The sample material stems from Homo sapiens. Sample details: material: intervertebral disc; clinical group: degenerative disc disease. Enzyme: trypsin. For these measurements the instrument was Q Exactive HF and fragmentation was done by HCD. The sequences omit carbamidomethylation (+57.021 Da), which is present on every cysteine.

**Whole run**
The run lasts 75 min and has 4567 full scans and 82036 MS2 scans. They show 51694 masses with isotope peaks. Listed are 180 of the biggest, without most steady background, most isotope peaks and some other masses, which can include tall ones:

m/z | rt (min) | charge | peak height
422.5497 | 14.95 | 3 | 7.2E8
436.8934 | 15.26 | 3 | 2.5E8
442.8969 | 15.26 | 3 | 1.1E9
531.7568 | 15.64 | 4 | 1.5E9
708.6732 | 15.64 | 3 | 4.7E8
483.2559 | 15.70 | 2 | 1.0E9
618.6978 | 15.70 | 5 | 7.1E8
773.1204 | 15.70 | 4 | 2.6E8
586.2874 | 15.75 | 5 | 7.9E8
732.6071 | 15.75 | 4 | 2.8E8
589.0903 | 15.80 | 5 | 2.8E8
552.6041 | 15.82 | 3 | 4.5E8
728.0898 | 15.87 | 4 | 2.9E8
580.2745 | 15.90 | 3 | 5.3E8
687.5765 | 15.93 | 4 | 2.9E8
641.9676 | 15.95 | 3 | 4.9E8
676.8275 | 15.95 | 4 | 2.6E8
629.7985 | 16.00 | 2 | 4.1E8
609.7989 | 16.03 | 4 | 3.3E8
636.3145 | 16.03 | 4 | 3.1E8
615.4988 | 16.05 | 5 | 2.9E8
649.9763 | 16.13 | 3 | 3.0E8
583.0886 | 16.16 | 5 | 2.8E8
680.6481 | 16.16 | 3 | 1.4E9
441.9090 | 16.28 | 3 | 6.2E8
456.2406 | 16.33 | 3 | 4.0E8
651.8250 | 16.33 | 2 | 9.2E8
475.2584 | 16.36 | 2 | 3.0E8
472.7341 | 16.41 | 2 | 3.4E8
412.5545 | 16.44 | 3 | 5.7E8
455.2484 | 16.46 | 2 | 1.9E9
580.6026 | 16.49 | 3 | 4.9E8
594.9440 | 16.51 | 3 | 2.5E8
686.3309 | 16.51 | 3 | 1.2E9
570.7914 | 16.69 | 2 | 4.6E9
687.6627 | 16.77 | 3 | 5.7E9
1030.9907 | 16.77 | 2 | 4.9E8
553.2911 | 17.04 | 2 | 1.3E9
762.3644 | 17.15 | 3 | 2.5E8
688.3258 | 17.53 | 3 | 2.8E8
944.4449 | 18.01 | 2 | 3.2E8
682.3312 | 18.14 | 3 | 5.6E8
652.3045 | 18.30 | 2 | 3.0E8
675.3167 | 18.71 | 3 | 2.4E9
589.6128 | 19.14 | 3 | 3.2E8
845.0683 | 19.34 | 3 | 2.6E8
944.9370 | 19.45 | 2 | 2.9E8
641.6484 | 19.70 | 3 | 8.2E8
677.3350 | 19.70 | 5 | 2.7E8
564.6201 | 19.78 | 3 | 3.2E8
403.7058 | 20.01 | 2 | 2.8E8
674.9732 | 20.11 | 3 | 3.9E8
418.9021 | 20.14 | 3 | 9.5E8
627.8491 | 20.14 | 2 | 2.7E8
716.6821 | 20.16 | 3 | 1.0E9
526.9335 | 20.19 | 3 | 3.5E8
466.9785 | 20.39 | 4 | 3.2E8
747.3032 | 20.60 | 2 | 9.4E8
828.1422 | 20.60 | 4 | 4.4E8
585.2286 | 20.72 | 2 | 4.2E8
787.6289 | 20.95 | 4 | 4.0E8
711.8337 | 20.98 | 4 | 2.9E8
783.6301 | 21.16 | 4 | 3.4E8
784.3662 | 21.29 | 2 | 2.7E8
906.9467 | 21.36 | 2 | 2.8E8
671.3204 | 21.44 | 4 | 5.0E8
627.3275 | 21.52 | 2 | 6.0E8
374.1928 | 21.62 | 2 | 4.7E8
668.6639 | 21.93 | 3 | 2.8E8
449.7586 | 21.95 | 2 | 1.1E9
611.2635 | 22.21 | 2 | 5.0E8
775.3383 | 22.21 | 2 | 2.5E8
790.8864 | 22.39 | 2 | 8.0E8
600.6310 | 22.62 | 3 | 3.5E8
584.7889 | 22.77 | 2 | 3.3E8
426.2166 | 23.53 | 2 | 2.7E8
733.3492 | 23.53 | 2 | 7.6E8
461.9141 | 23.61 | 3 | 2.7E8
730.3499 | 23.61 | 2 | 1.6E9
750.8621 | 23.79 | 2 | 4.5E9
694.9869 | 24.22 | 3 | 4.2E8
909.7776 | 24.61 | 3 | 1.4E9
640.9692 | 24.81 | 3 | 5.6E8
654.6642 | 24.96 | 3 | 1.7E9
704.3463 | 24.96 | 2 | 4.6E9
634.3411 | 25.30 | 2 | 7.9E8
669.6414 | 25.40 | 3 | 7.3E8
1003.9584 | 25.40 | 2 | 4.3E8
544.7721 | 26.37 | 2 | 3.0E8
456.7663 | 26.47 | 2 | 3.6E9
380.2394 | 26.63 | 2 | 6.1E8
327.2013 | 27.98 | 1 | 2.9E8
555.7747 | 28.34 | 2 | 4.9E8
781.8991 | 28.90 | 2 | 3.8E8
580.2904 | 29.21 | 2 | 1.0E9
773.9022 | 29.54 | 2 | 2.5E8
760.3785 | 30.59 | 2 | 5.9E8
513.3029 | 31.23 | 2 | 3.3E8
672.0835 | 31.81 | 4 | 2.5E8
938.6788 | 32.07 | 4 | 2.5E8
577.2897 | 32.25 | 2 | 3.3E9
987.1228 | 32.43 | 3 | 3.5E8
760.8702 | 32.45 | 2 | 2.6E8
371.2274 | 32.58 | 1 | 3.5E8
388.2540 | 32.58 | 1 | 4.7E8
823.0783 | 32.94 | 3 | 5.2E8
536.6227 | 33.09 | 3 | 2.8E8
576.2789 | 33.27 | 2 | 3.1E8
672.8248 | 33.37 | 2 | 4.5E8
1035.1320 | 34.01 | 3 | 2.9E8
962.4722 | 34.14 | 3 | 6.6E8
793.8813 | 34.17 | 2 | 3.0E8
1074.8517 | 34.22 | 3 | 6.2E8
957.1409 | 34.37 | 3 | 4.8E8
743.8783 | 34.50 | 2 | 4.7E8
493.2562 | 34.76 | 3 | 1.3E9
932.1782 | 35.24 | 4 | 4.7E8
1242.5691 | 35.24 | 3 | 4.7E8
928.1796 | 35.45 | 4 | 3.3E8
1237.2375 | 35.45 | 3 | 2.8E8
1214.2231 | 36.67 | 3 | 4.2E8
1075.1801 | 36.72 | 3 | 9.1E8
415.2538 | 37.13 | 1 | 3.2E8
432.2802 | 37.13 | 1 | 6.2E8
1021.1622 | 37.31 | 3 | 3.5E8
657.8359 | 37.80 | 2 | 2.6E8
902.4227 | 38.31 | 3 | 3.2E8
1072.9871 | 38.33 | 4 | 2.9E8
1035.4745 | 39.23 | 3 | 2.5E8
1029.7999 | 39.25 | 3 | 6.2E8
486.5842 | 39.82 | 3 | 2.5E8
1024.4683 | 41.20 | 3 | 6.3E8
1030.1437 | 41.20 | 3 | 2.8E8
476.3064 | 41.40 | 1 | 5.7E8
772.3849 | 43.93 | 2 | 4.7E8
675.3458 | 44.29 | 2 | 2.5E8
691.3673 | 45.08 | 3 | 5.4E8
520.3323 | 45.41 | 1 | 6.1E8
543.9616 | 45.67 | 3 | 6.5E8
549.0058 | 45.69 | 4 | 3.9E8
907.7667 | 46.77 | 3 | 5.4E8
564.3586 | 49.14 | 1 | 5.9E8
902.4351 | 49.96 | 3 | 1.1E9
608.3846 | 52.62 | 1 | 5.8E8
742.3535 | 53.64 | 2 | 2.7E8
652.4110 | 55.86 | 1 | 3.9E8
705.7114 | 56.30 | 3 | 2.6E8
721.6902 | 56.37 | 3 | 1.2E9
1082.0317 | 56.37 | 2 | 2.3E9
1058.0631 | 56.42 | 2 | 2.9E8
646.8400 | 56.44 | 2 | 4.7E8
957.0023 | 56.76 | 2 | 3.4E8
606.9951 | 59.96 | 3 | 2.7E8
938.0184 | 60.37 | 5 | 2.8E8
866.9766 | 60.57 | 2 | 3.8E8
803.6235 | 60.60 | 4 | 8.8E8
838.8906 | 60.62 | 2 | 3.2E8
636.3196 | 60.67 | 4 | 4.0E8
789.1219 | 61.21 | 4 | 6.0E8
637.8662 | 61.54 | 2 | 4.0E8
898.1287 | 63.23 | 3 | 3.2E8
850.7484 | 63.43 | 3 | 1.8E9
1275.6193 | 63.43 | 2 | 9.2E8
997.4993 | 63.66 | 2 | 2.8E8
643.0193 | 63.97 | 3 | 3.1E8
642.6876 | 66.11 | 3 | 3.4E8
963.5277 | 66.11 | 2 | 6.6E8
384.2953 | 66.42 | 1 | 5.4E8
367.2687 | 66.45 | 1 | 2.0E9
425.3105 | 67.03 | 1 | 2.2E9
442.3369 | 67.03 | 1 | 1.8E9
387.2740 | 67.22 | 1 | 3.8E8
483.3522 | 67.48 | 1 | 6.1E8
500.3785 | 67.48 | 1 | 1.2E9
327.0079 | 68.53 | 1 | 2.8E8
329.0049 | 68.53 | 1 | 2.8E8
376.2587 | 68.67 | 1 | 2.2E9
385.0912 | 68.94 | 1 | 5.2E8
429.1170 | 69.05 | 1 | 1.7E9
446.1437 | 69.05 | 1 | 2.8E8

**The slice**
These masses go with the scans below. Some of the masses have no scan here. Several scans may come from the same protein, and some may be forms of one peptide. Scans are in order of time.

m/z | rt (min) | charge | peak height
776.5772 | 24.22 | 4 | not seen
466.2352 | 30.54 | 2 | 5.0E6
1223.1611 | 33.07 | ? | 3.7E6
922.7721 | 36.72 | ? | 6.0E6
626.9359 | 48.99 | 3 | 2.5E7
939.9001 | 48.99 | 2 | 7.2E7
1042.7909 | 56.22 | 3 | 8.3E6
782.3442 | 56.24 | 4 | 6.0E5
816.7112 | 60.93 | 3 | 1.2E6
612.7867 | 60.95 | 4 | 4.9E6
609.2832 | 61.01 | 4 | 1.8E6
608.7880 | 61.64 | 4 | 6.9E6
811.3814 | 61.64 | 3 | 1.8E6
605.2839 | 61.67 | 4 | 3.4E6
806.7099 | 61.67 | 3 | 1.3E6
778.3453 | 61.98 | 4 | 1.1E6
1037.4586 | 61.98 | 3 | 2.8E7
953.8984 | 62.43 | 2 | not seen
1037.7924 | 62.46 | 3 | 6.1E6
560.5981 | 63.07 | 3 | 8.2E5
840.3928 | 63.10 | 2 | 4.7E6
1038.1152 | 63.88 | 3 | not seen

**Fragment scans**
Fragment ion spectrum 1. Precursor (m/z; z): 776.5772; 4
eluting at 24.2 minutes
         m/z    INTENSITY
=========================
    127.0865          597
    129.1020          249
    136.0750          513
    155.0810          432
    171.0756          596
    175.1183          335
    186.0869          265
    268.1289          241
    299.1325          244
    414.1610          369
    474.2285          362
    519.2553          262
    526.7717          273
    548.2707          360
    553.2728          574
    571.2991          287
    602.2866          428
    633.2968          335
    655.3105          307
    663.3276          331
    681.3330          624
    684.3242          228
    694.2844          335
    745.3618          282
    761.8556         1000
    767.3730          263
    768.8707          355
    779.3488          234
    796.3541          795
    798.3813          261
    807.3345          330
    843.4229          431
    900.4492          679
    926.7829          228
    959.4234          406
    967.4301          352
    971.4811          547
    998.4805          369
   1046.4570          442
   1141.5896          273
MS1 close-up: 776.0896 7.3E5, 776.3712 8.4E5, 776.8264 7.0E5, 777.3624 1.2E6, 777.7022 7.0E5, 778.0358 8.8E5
Interpretation: CDN[Deamidated]CRRPGGEPSPEGTTGQSYN[Deamidated]QYSQR, moderate
Annotation: 136.0750 is Imm-Y | 175.1183 is y_1+ | 553.2728 is y_4+ | 663.3276 is y_5-H2O+ | 681.3330 is y_5+ | 694.2844 is b_12++ | 796.3541 is y_6+ | 807.3345 is b_14++ | 959.4234 is y_7+ | 1046.4570 is y_8+

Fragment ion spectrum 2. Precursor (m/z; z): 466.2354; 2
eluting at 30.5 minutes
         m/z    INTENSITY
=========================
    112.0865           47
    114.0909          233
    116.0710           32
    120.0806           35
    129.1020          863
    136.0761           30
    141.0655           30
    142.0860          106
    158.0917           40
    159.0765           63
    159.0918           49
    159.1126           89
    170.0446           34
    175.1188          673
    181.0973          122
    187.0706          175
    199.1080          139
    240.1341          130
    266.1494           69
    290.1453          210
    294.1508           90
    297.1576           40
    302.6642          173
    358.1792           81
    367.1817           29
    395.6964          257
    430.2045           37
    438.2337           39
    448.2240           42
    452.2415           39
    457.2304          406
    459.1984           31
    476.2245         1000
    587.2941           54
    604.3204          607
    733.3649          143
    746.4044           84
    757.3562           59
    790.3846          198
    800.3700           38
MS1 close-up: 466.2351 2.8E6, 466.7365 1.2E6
Interpretation: [Formyl]-IGEKWDR, strong
Annotation: 112.0865 is Imm-R-NH3 | 114.0909 is a_1+ | 142.0860 is b_1+ | 158.0917 is y_1-NH3+ | 159.0765 is internal GE-CO | 159.0918 is Imm-W | 175.1188 is y_1+ | 181.0973 is b_2-H2O+ | 187.0706 is internal GE | 199.1080 is b_2+ | 290.1453 is y_2+ | 294.1508 is y_4-NH3++ | 302.6642 is y_4++ | 358.1792 is y_5-H2O++ | 367.1817 is y_5++ | 395.6964 is y_6++ | 438.2337 is b_4-H2O+ | 457.2304 is parent-H2O++ | 459.1984 is y_3-NH3+ | 476.2245 is y_3+ | 587.2941 is y_4-NH3+ | 604.3204 is y_4+ | 733.3649 is y_5+ | 757.3562 is b_6+ | 790.3846 is y_6+

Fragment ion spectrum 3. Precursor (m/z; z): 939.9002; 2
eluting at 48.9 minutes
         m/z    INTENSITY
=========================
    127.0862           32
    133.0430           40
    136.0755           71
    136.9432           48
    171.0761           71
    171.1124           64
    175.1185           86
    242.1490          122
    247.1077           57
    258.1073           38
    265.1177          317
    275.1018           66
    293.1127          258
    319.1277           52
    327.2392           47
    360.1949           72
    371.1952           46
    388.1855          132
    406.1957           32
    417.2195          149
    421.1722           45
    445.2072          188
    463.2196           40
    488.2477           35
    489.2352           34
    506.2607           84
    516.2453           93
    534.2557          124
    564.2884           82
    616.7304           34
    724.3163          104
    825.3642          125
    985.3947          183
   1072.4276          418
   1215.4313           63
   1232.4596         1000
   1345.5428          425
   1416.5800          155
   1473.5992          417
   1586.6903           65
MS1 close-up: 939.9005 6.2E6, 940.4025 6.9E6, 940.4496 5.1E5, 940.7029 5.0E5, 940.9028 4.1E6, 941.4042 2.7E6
Interpretation: EYLGAICSCTCFGGQR, very strong
Annotation: 133.0430 is Imm-C(cam) | 136.0755 is Imm-Y | 171.1124 is internal LG | 175.1185 is y_1+ | 242.1490 is internal LGA | 265.1177 is a_2+ | 275.1018 is b_2-H2O+ | 293.1127 is b_2+ | 360.1949 is y_3+ | 388.1855 is b_3-H2O+ | 406.1957 is b_3+ | 417.2195 is y_4+ | 445.2072 is b_4-H2O+ | 463.2196 is b_4+ | 506.2607 is a_5+ | 516.2453 is b_5-H2O+ | 534.2557 is b_5+ | 564.2884 is y_5+ | 616.7304 is y_10++ | 724.3163 is y_6+ | 825.3642 is y_7+ | 985.3947 is y_8+ | 1072.4276 is y_9+ | 1215.4313 is y_10-NH3+ | 1232.4596 is y_10+ | 1345.5428 is y_11+ | 1416.5800 is y_12+ | 1473.5992 is y_13+ | 1586.6903 is y_14+

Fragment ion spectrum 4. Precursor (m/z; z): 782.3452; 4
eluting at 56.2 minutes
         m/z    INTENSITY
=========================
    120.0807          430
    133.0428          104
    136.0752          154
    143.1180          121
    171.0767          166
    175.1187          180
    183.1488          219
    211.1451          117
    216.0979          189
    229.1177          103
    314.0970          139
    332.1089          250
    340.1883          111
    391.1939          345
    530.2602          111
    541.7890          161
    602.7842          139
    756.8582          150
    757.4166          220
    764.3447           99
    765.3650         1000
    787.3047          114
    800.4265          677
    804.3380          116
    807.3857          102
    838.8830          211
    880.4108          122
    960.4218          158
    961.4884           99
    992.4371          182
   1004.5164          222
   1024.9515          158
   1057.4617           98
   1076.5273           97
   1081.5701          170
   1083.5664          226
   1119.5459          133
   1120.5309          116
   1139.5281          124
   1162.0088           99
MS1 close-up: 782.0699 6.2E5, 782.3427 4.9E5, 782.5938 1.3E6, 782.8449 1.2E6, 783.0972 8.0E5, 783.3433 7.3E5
Interpretation: TNTNVNCPIECFM[Oxidation]PLDVQADREDSRE, strong
Annotation: 120.0807 is Imm-F | 133.0428 is Imm-C(cam) | 216.0979 is b_2+ | 314.0970 is internal EDS-H2O | 332.1089 is internal EDS | 340.1883 is internal PIE | 391.1939 is y_3+ | 530.2602 is b_5+ | 602.7842 is y_10++ | 756.8582 is y_13-NH3++ | 765.3650 is y_13++ | 787.3047 is b_7-NH3+ | 804.3380 is b_7+ | 838.8830 is y_14++ | 992.4371 is y_16++ | 1162.0088 is y_19++

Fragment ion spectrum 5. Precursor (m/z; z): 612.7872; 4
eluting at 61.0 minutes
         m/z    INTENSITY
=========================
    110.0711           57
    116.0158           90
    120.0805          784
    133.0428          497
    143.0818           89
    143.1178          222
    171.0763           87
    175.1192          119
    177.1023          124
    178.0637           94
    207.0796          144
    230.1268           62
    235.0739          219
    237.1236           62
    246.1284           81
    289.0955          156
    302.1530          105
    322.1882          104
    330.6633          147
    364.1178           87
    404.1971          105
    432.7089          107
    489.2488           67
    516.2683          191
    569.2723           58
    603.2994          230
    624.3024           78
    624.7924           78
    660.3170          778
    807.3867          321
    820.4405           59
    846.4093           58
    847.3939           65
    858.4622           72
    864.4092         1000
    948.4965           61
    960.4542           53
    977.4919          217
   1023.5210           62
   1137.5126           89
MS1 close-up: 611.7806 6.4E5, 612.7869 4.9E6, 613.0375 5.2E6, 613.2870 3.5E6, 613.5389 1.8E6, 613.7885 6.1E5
Interpretation: M[Oxidation]SESGFK[Methyl]LLCQCLGFGSGHFR, moderate
Annotation: 110.0711 is Imm-H | 120.0805 is Imm-F | 133.0428 is Imm-C(cam) | 171.0763 is b_2-CH4SO+ | 175.1192 is y_1+ | 207.0796 is a_2+ | 230.1268 is y_3++ | 235.0739 is b_2+ | 289.0955 is internal CQ | 302.1530 is y_5++ | 322.1882 is y_2+ | 330.6633 is y_6++ | 364.1178 is b_3+ | 404.1971 is y_7++ | 432.7089 is y_8++ | 489.2488 is y_9++ | 516.2683 is y_4+ | 569.2723 is y_10++ | 603.2994 is y_5+ | 660.3170 is y_6+ | 807.3867 is y_7+ | 846.4093 is y_8-H2O+ | 847.3939 is y_8-NH3+ | 864.4092 is y_8+ | 977.4919 is y_9+ | 1023.5210 is b_9+ | 1137.5126 is y_10+

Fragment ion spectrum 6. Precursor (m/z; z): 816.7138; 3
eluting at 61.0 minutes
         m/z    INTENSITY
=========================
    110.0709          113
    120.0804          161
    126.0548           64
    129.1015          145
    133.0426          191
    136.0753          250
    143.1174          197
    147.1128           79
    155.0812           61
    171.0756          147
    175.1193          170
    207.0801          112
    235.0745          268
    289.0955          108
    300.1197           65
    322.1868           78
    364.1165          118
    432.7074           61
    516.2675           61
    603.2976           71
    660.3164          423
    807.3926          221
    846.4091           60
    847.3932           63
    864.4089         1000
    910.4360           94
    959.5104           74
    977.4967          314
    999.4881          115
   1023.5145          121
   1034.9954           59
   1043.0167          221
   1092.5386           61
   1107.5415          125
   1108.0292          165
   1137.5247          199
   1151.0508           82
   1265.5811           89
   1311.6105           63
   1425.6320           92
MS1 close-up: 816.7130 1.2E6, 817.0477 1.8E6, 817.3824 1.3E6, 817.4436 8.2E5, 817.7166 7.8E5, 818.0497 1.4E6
Interpretation: M[Oxidation]SESGFK[Methyl]LLCQCLGFGSGHFR, strong
Annotation: 110.0709 is Imm-H | 120.0804 is Imm-F | 133.0426 is Imm-C(cam) | 171.0756 is b_2-CH4SO+ | 175.1193 is y_1+ | 207.0801 is a_2+ | 235.0745 is b_2+ | 289.0955 is internal CQ | 300.1197 is b_3-CH4SO+ | 322.1868 is y_2+ | 364.1165 is b_3+ | 432.7074 is y_8++ | 516.2675 is y_4+ | 603.2976 is y_5+ | 660.3164 is y_6+ | 807.3926 is y_7+ | 846.4091 is y_8-H2O+ | 847.3932 is y_8-NH3+ | 864.4089 is y_8+ | 910.4360 is b_8+ | 977.4967 is y_9+ | 999.4881 is y_17++ | 1023.5145 is b_9+ | 1043.0167 is y_18++ | 1107.5415 is y_19++ | 1137.5247 is y_10+ | 1151.0508 is y_20++ | 1265.5811 is y_11+ | 1311.6105 is b_11+ | 1425.6320 is y_12+

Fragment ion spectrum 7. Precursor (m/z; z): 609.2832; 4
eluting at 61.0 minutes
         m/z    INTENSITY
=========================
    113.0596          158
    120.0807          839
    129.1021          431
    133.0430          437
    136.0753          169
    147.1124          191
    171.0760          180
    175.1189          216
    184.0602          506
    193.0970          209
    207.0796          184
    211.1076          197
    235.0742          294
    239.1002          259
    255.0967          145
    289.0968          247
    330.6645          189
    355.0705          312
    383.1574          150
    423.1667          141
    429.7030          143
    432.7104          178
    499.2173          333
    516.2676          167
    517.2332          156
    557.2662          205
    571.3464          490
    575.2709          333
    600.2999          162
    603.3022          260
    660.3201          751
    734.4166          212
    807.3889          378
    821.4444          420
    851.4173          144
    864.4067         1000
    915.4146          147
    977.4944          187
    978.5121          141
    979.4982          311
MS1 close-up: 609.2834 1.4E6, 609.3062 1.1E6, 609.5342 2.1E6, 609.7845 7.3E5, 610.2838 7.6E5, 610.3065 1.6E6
Against scan 6, this peptide measures about 14.02 Da lighter. The peaks in common include that scan's y_1+, y_4+, y_5+, y_6+, y_7+, y_8+, y_8++ and y_9+.
Interpretation: M[Oxidation]SESGFKLLCQCLGFGSGHFR, strong
Annotation: 120.0807 is Imm-F | 133.0430 is Imm-C(cam) | 171.0760 is b_2-CH4SO+ | 175.1189 is y_1+ | 207.0796 is a_2+ | 235.0742 is b_2+ | 289.0968 is internal CQ | 330.6645 is y_6++ | 432.7104 is y_8++ | 516.2676 is y_4+ | 603.3022 is y_5+ | 660.3201 is y_6+ | 807.3889 is y_7+ | 864.4067 is y_8+ | 977.4944 is y_9+

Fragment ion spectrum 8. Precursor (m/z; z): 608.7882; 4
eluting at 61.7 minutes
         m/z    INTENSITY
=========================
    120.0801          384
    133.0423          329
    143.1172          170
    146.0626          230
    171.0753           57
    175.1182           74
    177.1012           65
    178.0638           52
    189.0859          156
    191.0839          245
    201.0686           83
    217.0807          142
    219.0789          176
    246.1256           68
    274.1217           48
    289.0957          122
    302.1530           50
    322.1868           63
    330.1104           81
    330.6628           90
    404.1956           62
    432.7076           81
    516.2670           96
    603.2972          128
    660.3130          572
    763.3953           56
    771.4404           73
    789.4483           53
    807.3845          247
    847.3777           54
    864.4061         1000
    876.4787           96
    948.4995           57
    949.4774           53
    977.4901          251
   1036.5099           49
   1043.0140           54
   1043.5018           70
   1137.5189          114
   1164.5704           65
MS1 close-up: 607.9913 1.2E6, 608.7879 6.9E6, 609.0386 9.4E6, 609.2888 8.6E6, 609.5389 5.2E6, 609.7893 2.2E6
Relative to scan 6, this peptide measures about 16.00 Da lighter. Recurring here: scan 6's y_5+, y_6+, y_7+, y_8+, y_8++, y_9+, y_10+ and y_18++. Shifted by that mass: scan 6's b_2+ to 219.0789.
Interpretation: MSESGFK[Methyl]LLCQCLGFGSGHFR, moderate
Annotation: 120.0801 is Imm-F | 133.0423 is Imm-C(cam) | 175.1182 is y_1+ | 189.0859 is internal SE-CO | 191.0839 is a_2+ | 201.0686 is b_2-H2O+ | 217.0807 is internal SE | 219.0789 is b_2+ | 246.1256 is internal LC-CO | 274.1217 is internal LC | 289.0957 is internal CQ | 302.1530 is y_5++ | 322.1868 is y_2+ | 330.1104 is b_3-H2O+ | 330.6628 is y_6++ | 404.1956 is y_7++ | 432.7076 is y_8++ | 516.2670 is y_4+ | 603.2972 is y_5+ | 660.3130 is y_6+ | 807.3845 is y_7+ | 847.3777 is y_8-NH3+ | 864.4061 is y_8+ | 977.4901 is y_9+ | 1043.0140 is y_18++ | 1137.5189 is y_10+

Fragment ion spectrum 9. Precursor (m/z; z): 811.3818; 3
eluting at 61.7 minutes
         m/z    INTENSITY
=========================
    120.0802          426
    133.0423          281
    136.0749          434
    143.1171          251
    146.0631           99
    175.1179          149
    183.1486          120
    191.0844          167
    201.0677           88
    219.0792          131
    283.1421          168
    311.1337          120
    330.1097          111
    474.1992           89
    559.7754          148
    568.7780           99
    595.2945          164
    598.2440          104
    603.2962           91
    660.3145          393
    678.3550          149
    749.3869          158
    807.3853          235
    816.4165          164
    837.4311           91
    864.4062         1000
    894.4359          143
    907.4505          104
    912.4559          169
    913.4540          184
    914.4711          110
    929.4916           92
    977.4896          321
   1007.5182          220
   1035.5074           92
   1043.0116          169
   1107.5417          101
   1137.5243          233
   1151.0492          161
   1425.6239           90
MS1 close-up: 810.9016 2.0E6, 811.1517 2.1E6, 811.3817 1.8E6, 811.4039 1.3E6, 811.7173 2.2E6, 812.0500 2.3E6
Relative to scan 6, the neutral mass is about 16.00 Da lighter. Shared peaks include that scan's y_7+, y_8+, y_9+, y_10+, y_12+, y_18++, y_19++ and y_20++. Moved by the same mass: scan 6's b_2+ to 219.0792, b_8+ to 894.4359, b_9+ to 1007.5182.
Interpretation: MSESGFK[Methyl]LLCQCLGFGSGHFR, strong
Annotation: 120.0802 is Imm-F | 133.0423 is Imm-C(cam) | 175.1179 is y_1+ | 191.0844 is a_2+ | 201.0677 is b_2-H2O+ | 219.0792 is b_2+ | 330.1097 is b_3-H2O+ | 603.2962 is y_5+ | 660.3145 is y_6+ | 807.3853 is y_7+ | 864.4062 is y_8+ | 894.4359 is b_8+ | 977.4896 is y_9+ | 1007.5182 is b_9+ | 1043.0116 is y_18++ | 1107.5417 is y_19++ | 1137.5243 is y_10+ | 1151.0492 is y_20++ | 1425.6239 is y_12+

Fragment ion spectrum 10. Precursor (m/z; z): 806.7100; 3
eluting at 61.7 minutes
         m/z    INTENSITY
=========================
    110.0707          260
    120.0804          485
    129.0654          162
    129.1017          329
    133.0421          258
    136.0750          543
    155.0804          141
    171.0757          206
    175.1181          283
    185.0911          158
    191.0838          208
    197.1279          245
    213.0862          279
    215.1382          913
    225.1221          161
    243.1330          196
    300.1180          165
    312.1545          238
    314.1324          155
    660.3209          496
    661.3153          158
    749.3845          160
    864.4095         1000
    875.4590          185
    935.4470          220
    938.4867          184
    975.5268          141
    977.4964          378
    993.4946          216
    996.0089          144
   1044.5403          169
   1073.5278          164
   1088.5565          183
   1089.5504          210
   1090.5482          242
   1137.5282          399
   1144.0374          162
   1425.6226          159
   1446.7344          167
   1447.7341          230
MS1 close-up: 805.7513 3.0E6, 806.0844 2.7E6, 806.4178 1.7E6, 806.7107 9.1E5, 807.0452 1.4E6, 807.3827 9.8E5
Against scan 9, this peptide measures about 14.02 Da lighter. The peaks in common include scan 9's y_1+, y_6+, y_8+, y_9+, y_10+ and y_12+. Moved by the same mass, divided by the ion's charge: scan 9's b_9+ to 993.4946, y_20++ to 1144.0374.
Interpretation: MSESGFKLLCQCLGFGSGHFR, strong
Annotation: 110.0707 is Imm-H | 120.0804 is Imm-F | 133.0421 is Imm-C(cam) | 175.1181 is y_1+ | 191.0838 is a_2+ | 660.3209 is y_6+ | 864.4095 is y_8+ | 977.4964 is y_9+ | 993.4946 is b_9+ | 1137.5282 is y_10+ | 1144.0374 is y_20++ | 1425.6226 is y_12+

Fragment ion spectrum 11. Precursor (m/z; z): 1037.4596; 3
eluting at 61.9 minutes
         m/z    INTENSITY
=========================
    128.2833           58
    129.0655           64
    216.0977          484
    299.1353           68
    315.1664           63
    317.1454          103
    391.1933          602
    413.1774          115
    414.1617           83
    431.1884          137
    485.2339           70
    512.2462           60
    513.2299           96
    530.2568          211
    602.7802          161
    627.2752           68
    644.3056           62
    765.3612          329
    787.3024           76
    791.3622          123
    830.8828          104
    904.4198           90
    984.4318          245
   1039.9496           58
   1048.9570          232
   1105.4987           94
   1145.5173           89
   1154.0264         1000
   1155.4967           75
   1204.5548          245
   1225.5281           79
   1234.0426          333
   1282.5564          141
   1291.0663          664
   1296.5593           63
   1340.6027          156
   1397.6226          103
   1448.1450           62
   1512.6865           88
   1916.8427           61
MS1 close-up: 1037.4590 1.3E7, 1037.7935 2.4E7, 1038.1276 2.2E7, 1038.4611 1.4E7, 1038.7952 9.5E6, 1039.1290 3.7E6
Relative to scan 4, the neutral mass is about 15.99 Da lighter. Recurring here: that scan's b_2+, b_5+, y_3+, y_10++ and y_13++. Moved by the same mass, divided by the ion's charge: that scan's y_14++ to 830.8828, y_16++ to 984.4318, y_19++ to 1154.0264.
Interpretation: TNTNVNCPIECFMPLDVQADREDSRE, very strong
Annotation: 216.0977 is b_2+ | 299.1353 is b_3-H2O+ | 315.1664 is internal TNV | 317.1454 is b_3+ | 391.1933 is y_3+ | 413.1774 is b_4-H2O+ | 414.1617 is b_4-NH3+ | 431.1884 is b_4+ | 512.2462 is b_5-H2O+ | 513.2299 is b_5-NH3+ | 530.2568 is b_5+ | 602.7802 is y_10++ | 627.2752 is b_6-NH3+ | 644.3056 is b_6+ | 765.3612 is y_13++ | 787.3024 is b_7-NH3+ | 791.3622 is y_6+ | 830.8828 is y_14++ | 904.4198 is y_15++ | 984.4318 is y_16++ | 1039.9496 is y_17-H2O++ | 1048.9570 is y_17++ | 1105.4987 is y_9+ | 1145.5173 is y_19-NH3++ | 1154.0264 is y_19++ | 1204.5548 is y_10+ | 1225.5281 is y_20-NH3++ | 1234.0426 is y_20++ | 1282.5564 is y_21-NH3++ | 1291.0663 is y_21++ | 1340.6027 is y_22++ | 1397.6226 is y_23++ | 1448.1450 is y_24++ | 1512.6865 is y_13-NH3+

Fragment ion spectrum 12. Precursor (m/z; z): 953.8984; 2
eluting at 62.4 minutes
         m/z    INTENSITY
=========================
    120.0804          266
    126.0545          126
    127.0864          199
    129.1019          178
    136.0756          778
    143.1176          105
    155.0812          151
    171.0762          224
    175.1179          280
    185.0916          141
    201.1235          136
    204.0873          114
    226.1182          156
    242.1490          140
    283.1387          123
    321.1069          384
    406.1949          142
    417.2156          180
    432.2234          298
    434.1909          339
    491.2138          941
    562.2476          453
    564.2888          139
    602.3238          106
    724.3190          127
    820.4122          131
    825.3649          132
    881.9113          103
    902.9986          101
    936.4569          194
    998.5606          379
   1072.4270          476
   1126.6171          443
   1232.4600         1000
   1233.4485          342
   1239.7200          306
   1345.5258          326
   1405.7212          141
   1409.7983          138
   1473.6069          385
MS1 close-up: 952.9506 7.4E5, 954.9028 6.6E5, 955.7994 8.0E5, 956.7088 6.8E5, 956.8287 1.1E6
Relative to scan 3, this peptide measures about 28.00 Da heavier. Recurring here: scan 3's y_4+, y_5+, y_6+, y_7+, y_9+, y_10+, y_11+ and y_13+. Shifted by that mass: scan 3's b_2+ to 321.1069, b_3+ to 434.1909, b_4+ to 491.2138, b_5+ to 562.2476.
Interpretation: [Formyl]-EYLGAICSCTCFGGQR, strong
Annotation: 120.0804 is Imm-F | 136.0756 is Imm-Y | 175.1179 is y_1+ | 242.1490 is internal LGA | 321.1069 is b_2+ | 406.1949 is a_3+ | 417.2156 is y_4+ | 434.1909 is b_3+ | 491.2138 is b_4+ | 562.2476 is b_5+ | 564.2888 is y_5+ | 724.3190 is y_6+ | 825.3649 is y_7+ | 1072.4270 is y_9+ | 1232.4600 is y_10+ | 1345.5258 is y_11+ | 1473.6069 is y_13+

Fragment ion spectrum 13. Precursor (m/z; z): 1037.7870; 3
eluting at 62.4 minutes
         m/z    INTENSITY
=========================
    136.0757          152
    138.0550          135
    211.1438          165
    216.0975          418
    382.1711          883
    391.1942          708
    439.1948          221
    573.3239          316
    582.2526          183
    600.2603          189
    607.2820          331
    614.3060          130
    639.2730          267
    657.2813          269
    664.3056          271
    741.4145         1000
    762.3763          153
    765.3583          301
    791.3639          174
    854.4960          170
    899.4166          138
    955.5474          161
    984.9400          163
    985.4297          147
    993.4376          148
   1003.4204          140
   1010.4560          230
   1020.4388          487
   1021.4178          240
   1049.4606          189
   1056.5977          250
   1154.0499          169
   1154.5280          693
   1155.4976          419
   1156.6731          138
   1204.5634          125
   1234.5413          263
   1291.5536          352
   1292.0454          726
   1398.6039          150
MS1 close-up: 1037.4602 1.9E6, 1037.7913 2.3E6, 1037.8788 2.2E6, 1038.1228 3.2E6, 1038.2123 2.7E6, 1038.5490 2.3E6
Interpretation: TNTNVNCPIECFMPLDVQ[Deamidated]ADREDSRE, very weak
Annotation: 216.0975 is b_2+ | 391.1942 is y_3+ | 791.3639 is y_6+ | 984.9400 is y_16++ | 1049.4606 is y_17++ | 1154.5280 is y_19++ | 1234.5413 is y_20++ | 1291.5536 is y_21++ | 1292.0454 is y_21++ M+1

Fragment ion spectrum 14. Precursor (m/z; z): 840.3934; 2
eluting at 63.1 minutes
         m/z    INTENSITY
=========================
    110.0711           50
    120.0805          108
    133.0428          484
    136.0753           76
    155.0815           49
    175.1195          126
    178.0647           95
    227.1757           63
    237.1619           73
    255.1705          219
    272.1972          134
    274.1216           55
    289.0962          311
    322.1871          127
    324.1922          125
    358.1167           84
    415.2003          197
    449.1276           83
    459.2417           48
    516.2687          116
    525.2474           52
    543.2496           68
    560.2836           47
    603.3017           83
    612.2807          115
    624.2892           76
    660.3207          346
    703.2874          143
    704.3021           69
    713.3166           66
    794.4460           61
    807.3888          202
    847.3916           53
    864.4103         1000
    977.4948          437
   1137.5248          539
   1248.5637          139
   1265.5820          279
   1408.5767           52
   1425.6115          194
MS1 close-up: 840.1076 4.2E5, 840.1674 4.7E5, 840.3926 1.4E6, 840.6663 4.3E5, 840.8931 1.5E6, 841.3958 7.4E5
Against scan 10, the neutral mass is about 738.34 Da lighter. The peaks in common include scan 10's y_1+, y_6+, y_8+, y_9+, y_10+ and y_12+.
Interpretation: [Formyl]-LLCQCLGFGSGHFR, strong
Annotation: 110.0711 is Imm-H | 120.0805 is Imm-F | 133.0428 is Imm-C(cam) | 175.1195 is y_1+ | 227.1757 is a_2+ | 237.1619 is b_2-H2O+ | 255.1705 is b_2+ | 274.1216 is internal LC | 289.0962 is internal CQ | 322.1871 is y_2+ | 415.2003 is b_3+ | 449.1276 is internal CQC | 459.2417 is y_3+ | 516.2687 is y_4+ | 525.2474 is b_4-H2O+ | 603.3017 is y_5+ | 624.2892 is y_11-H2O++ | 660.3207 is y_6+ | 703.2874 is b_5+ | 704.3021 is y_12-H2O++ | 713.3166 is y_12++ | 807.3888 is y_7+ | 847.3916 is y_8-NH3+ | 864.4103 is y_8+ | 977.4948 is y_9+ | 1137.5248 is y_10+ | 1248.5637 is y_11-NH3+ | 1265.5820 is y_11+ | 1408.5767 is y_12-NH3+ | 1425.6115 is y_12+

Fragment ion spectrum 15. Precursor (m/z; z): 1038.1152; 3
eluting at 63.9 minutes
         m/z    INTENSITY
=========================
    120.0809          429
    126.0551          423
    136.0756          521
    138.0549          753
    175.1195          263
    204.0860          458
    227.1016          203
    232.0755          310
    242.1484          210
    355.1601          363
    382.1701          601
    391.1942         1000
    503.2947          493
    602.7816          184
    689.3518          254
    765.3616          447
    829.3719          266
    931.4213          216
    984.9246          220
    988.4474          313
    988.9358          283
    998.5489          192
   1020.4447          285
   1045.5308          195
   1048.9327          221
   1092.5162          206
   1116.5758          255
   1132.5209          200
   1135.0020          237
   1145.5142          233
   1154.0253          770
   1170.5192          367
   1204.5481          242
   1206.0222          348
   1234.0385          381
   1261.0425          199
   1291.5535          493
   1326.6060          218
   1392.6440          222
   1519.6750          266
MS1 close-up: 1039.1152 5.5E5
Interpretation: TN[Deamidated]TNVN[Deamidated]CPIECFMPLDVQADREDSRE, weak; or TNTN[Deamidated]VN[Deamidated]CPIECFMPLDVQADREDSRE, very weak
The site of the modification is ambiguous.
Annotation for the leading candidate: 120.0809 is Imm-F | 391.1942 is y_3+ | 602.7816 is y_10++ | 765.3616 is y_13++ | 1145.5142 is y_19-NH3++ | 1154.0253 is y_19++ | 1204.5481 is y_10+ | 1234.0385 is y_20++ | 1291.5535 is y_21++

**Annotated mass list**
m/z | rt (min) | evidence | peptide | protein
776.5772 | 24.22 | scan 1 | CDN[Deamidated]CRRPGGEPSPEGTTGQSYN[Deamidated]QYSQR (uncertain) | FN1, if the peptide is right
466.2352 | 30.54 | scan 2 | [Formyl]-IGEKWDR | FN1
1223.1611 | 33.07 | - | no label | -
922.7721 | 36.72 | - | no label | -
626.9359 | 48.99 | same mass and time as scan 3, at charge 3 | EYLGAICSCTCFGGQR | FN1
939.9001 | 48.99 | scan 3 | EYLGAICSCTCFGGQR | FN1
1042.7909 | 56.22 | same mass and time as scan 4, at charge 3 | TNTNVNCPIECFM[Oxidation]PLDVQADREDSRE | FN1
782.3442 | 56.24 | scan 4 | TNTNVNCPIECFM[Oxidation]PLDVQADREDSRE | FN1
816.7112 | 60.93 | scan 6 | M[Oxidation]SESGFK[Methyl]LLCQCLGFGSGHFR | FN1
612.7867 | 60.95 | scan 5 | M[Oxidation]SESGFK[Methyl]LLCQCLGFGSGHFR (uncertain) | FN1, if the peptide is right
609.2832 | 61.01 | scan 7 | M[Oxidation]SESGFKLLCQCLGFGSGHFR | FN1
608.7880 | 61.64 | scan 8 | MSESGFK[Methyl]LLCQCLGFGSGHFR (uncertain) | FN1, if the peptide is right
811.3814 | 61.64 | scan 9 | MSESGFK[Methyl]LLCQCLGFGSGHFR | FN1
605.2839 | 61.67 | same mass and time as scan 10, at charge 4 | MSESGFKLLCQCLGFGSGHFR | FN1
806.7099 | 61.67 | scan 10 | MSESGFKLLCQCLGFGSGHFR | FN1
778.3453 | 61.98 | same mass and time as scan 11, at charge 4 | TNTNVNCPIECFMPLDVQADREDSRE | FN1
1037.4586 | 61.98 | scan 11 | TNTNVNCPIECFMPLDVQADREDSRE | FN1
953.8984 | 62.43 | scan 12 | [Formyl]-EYLGAICSCTCFGGQR | FN1
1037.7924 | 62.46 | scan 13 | TNTNVNCPIECFMPLDVQ[Deamidated]ADREDSRE (only a guess) | FN1, if the peptide is right
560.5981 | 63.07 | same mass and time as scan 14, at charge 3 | [Formyl]-LLCQCLGFGSGHFR | FN1
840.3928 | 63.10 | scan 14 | [Formyl]-LLCQCLGFGSGHFR | FN1
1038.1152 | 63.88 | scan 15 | TN[Deamidated]TNVN[Deamidated]CPIECFMPLDVQADREDSRE (only a guess) | FN1, if the peptide is right

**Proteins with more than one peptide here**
- Scans 2, 3, 4, 6, 7, 9, 10, 11, 12 and 14: 5 peptides of Fibronectin (FN1, P02751). These scans cover residues 2315-2335, 2351-2357, 2402-2417 and 2452-2477 of its 2477 residues. Scans 1, 5, 8, 13 and 15 may belong here too.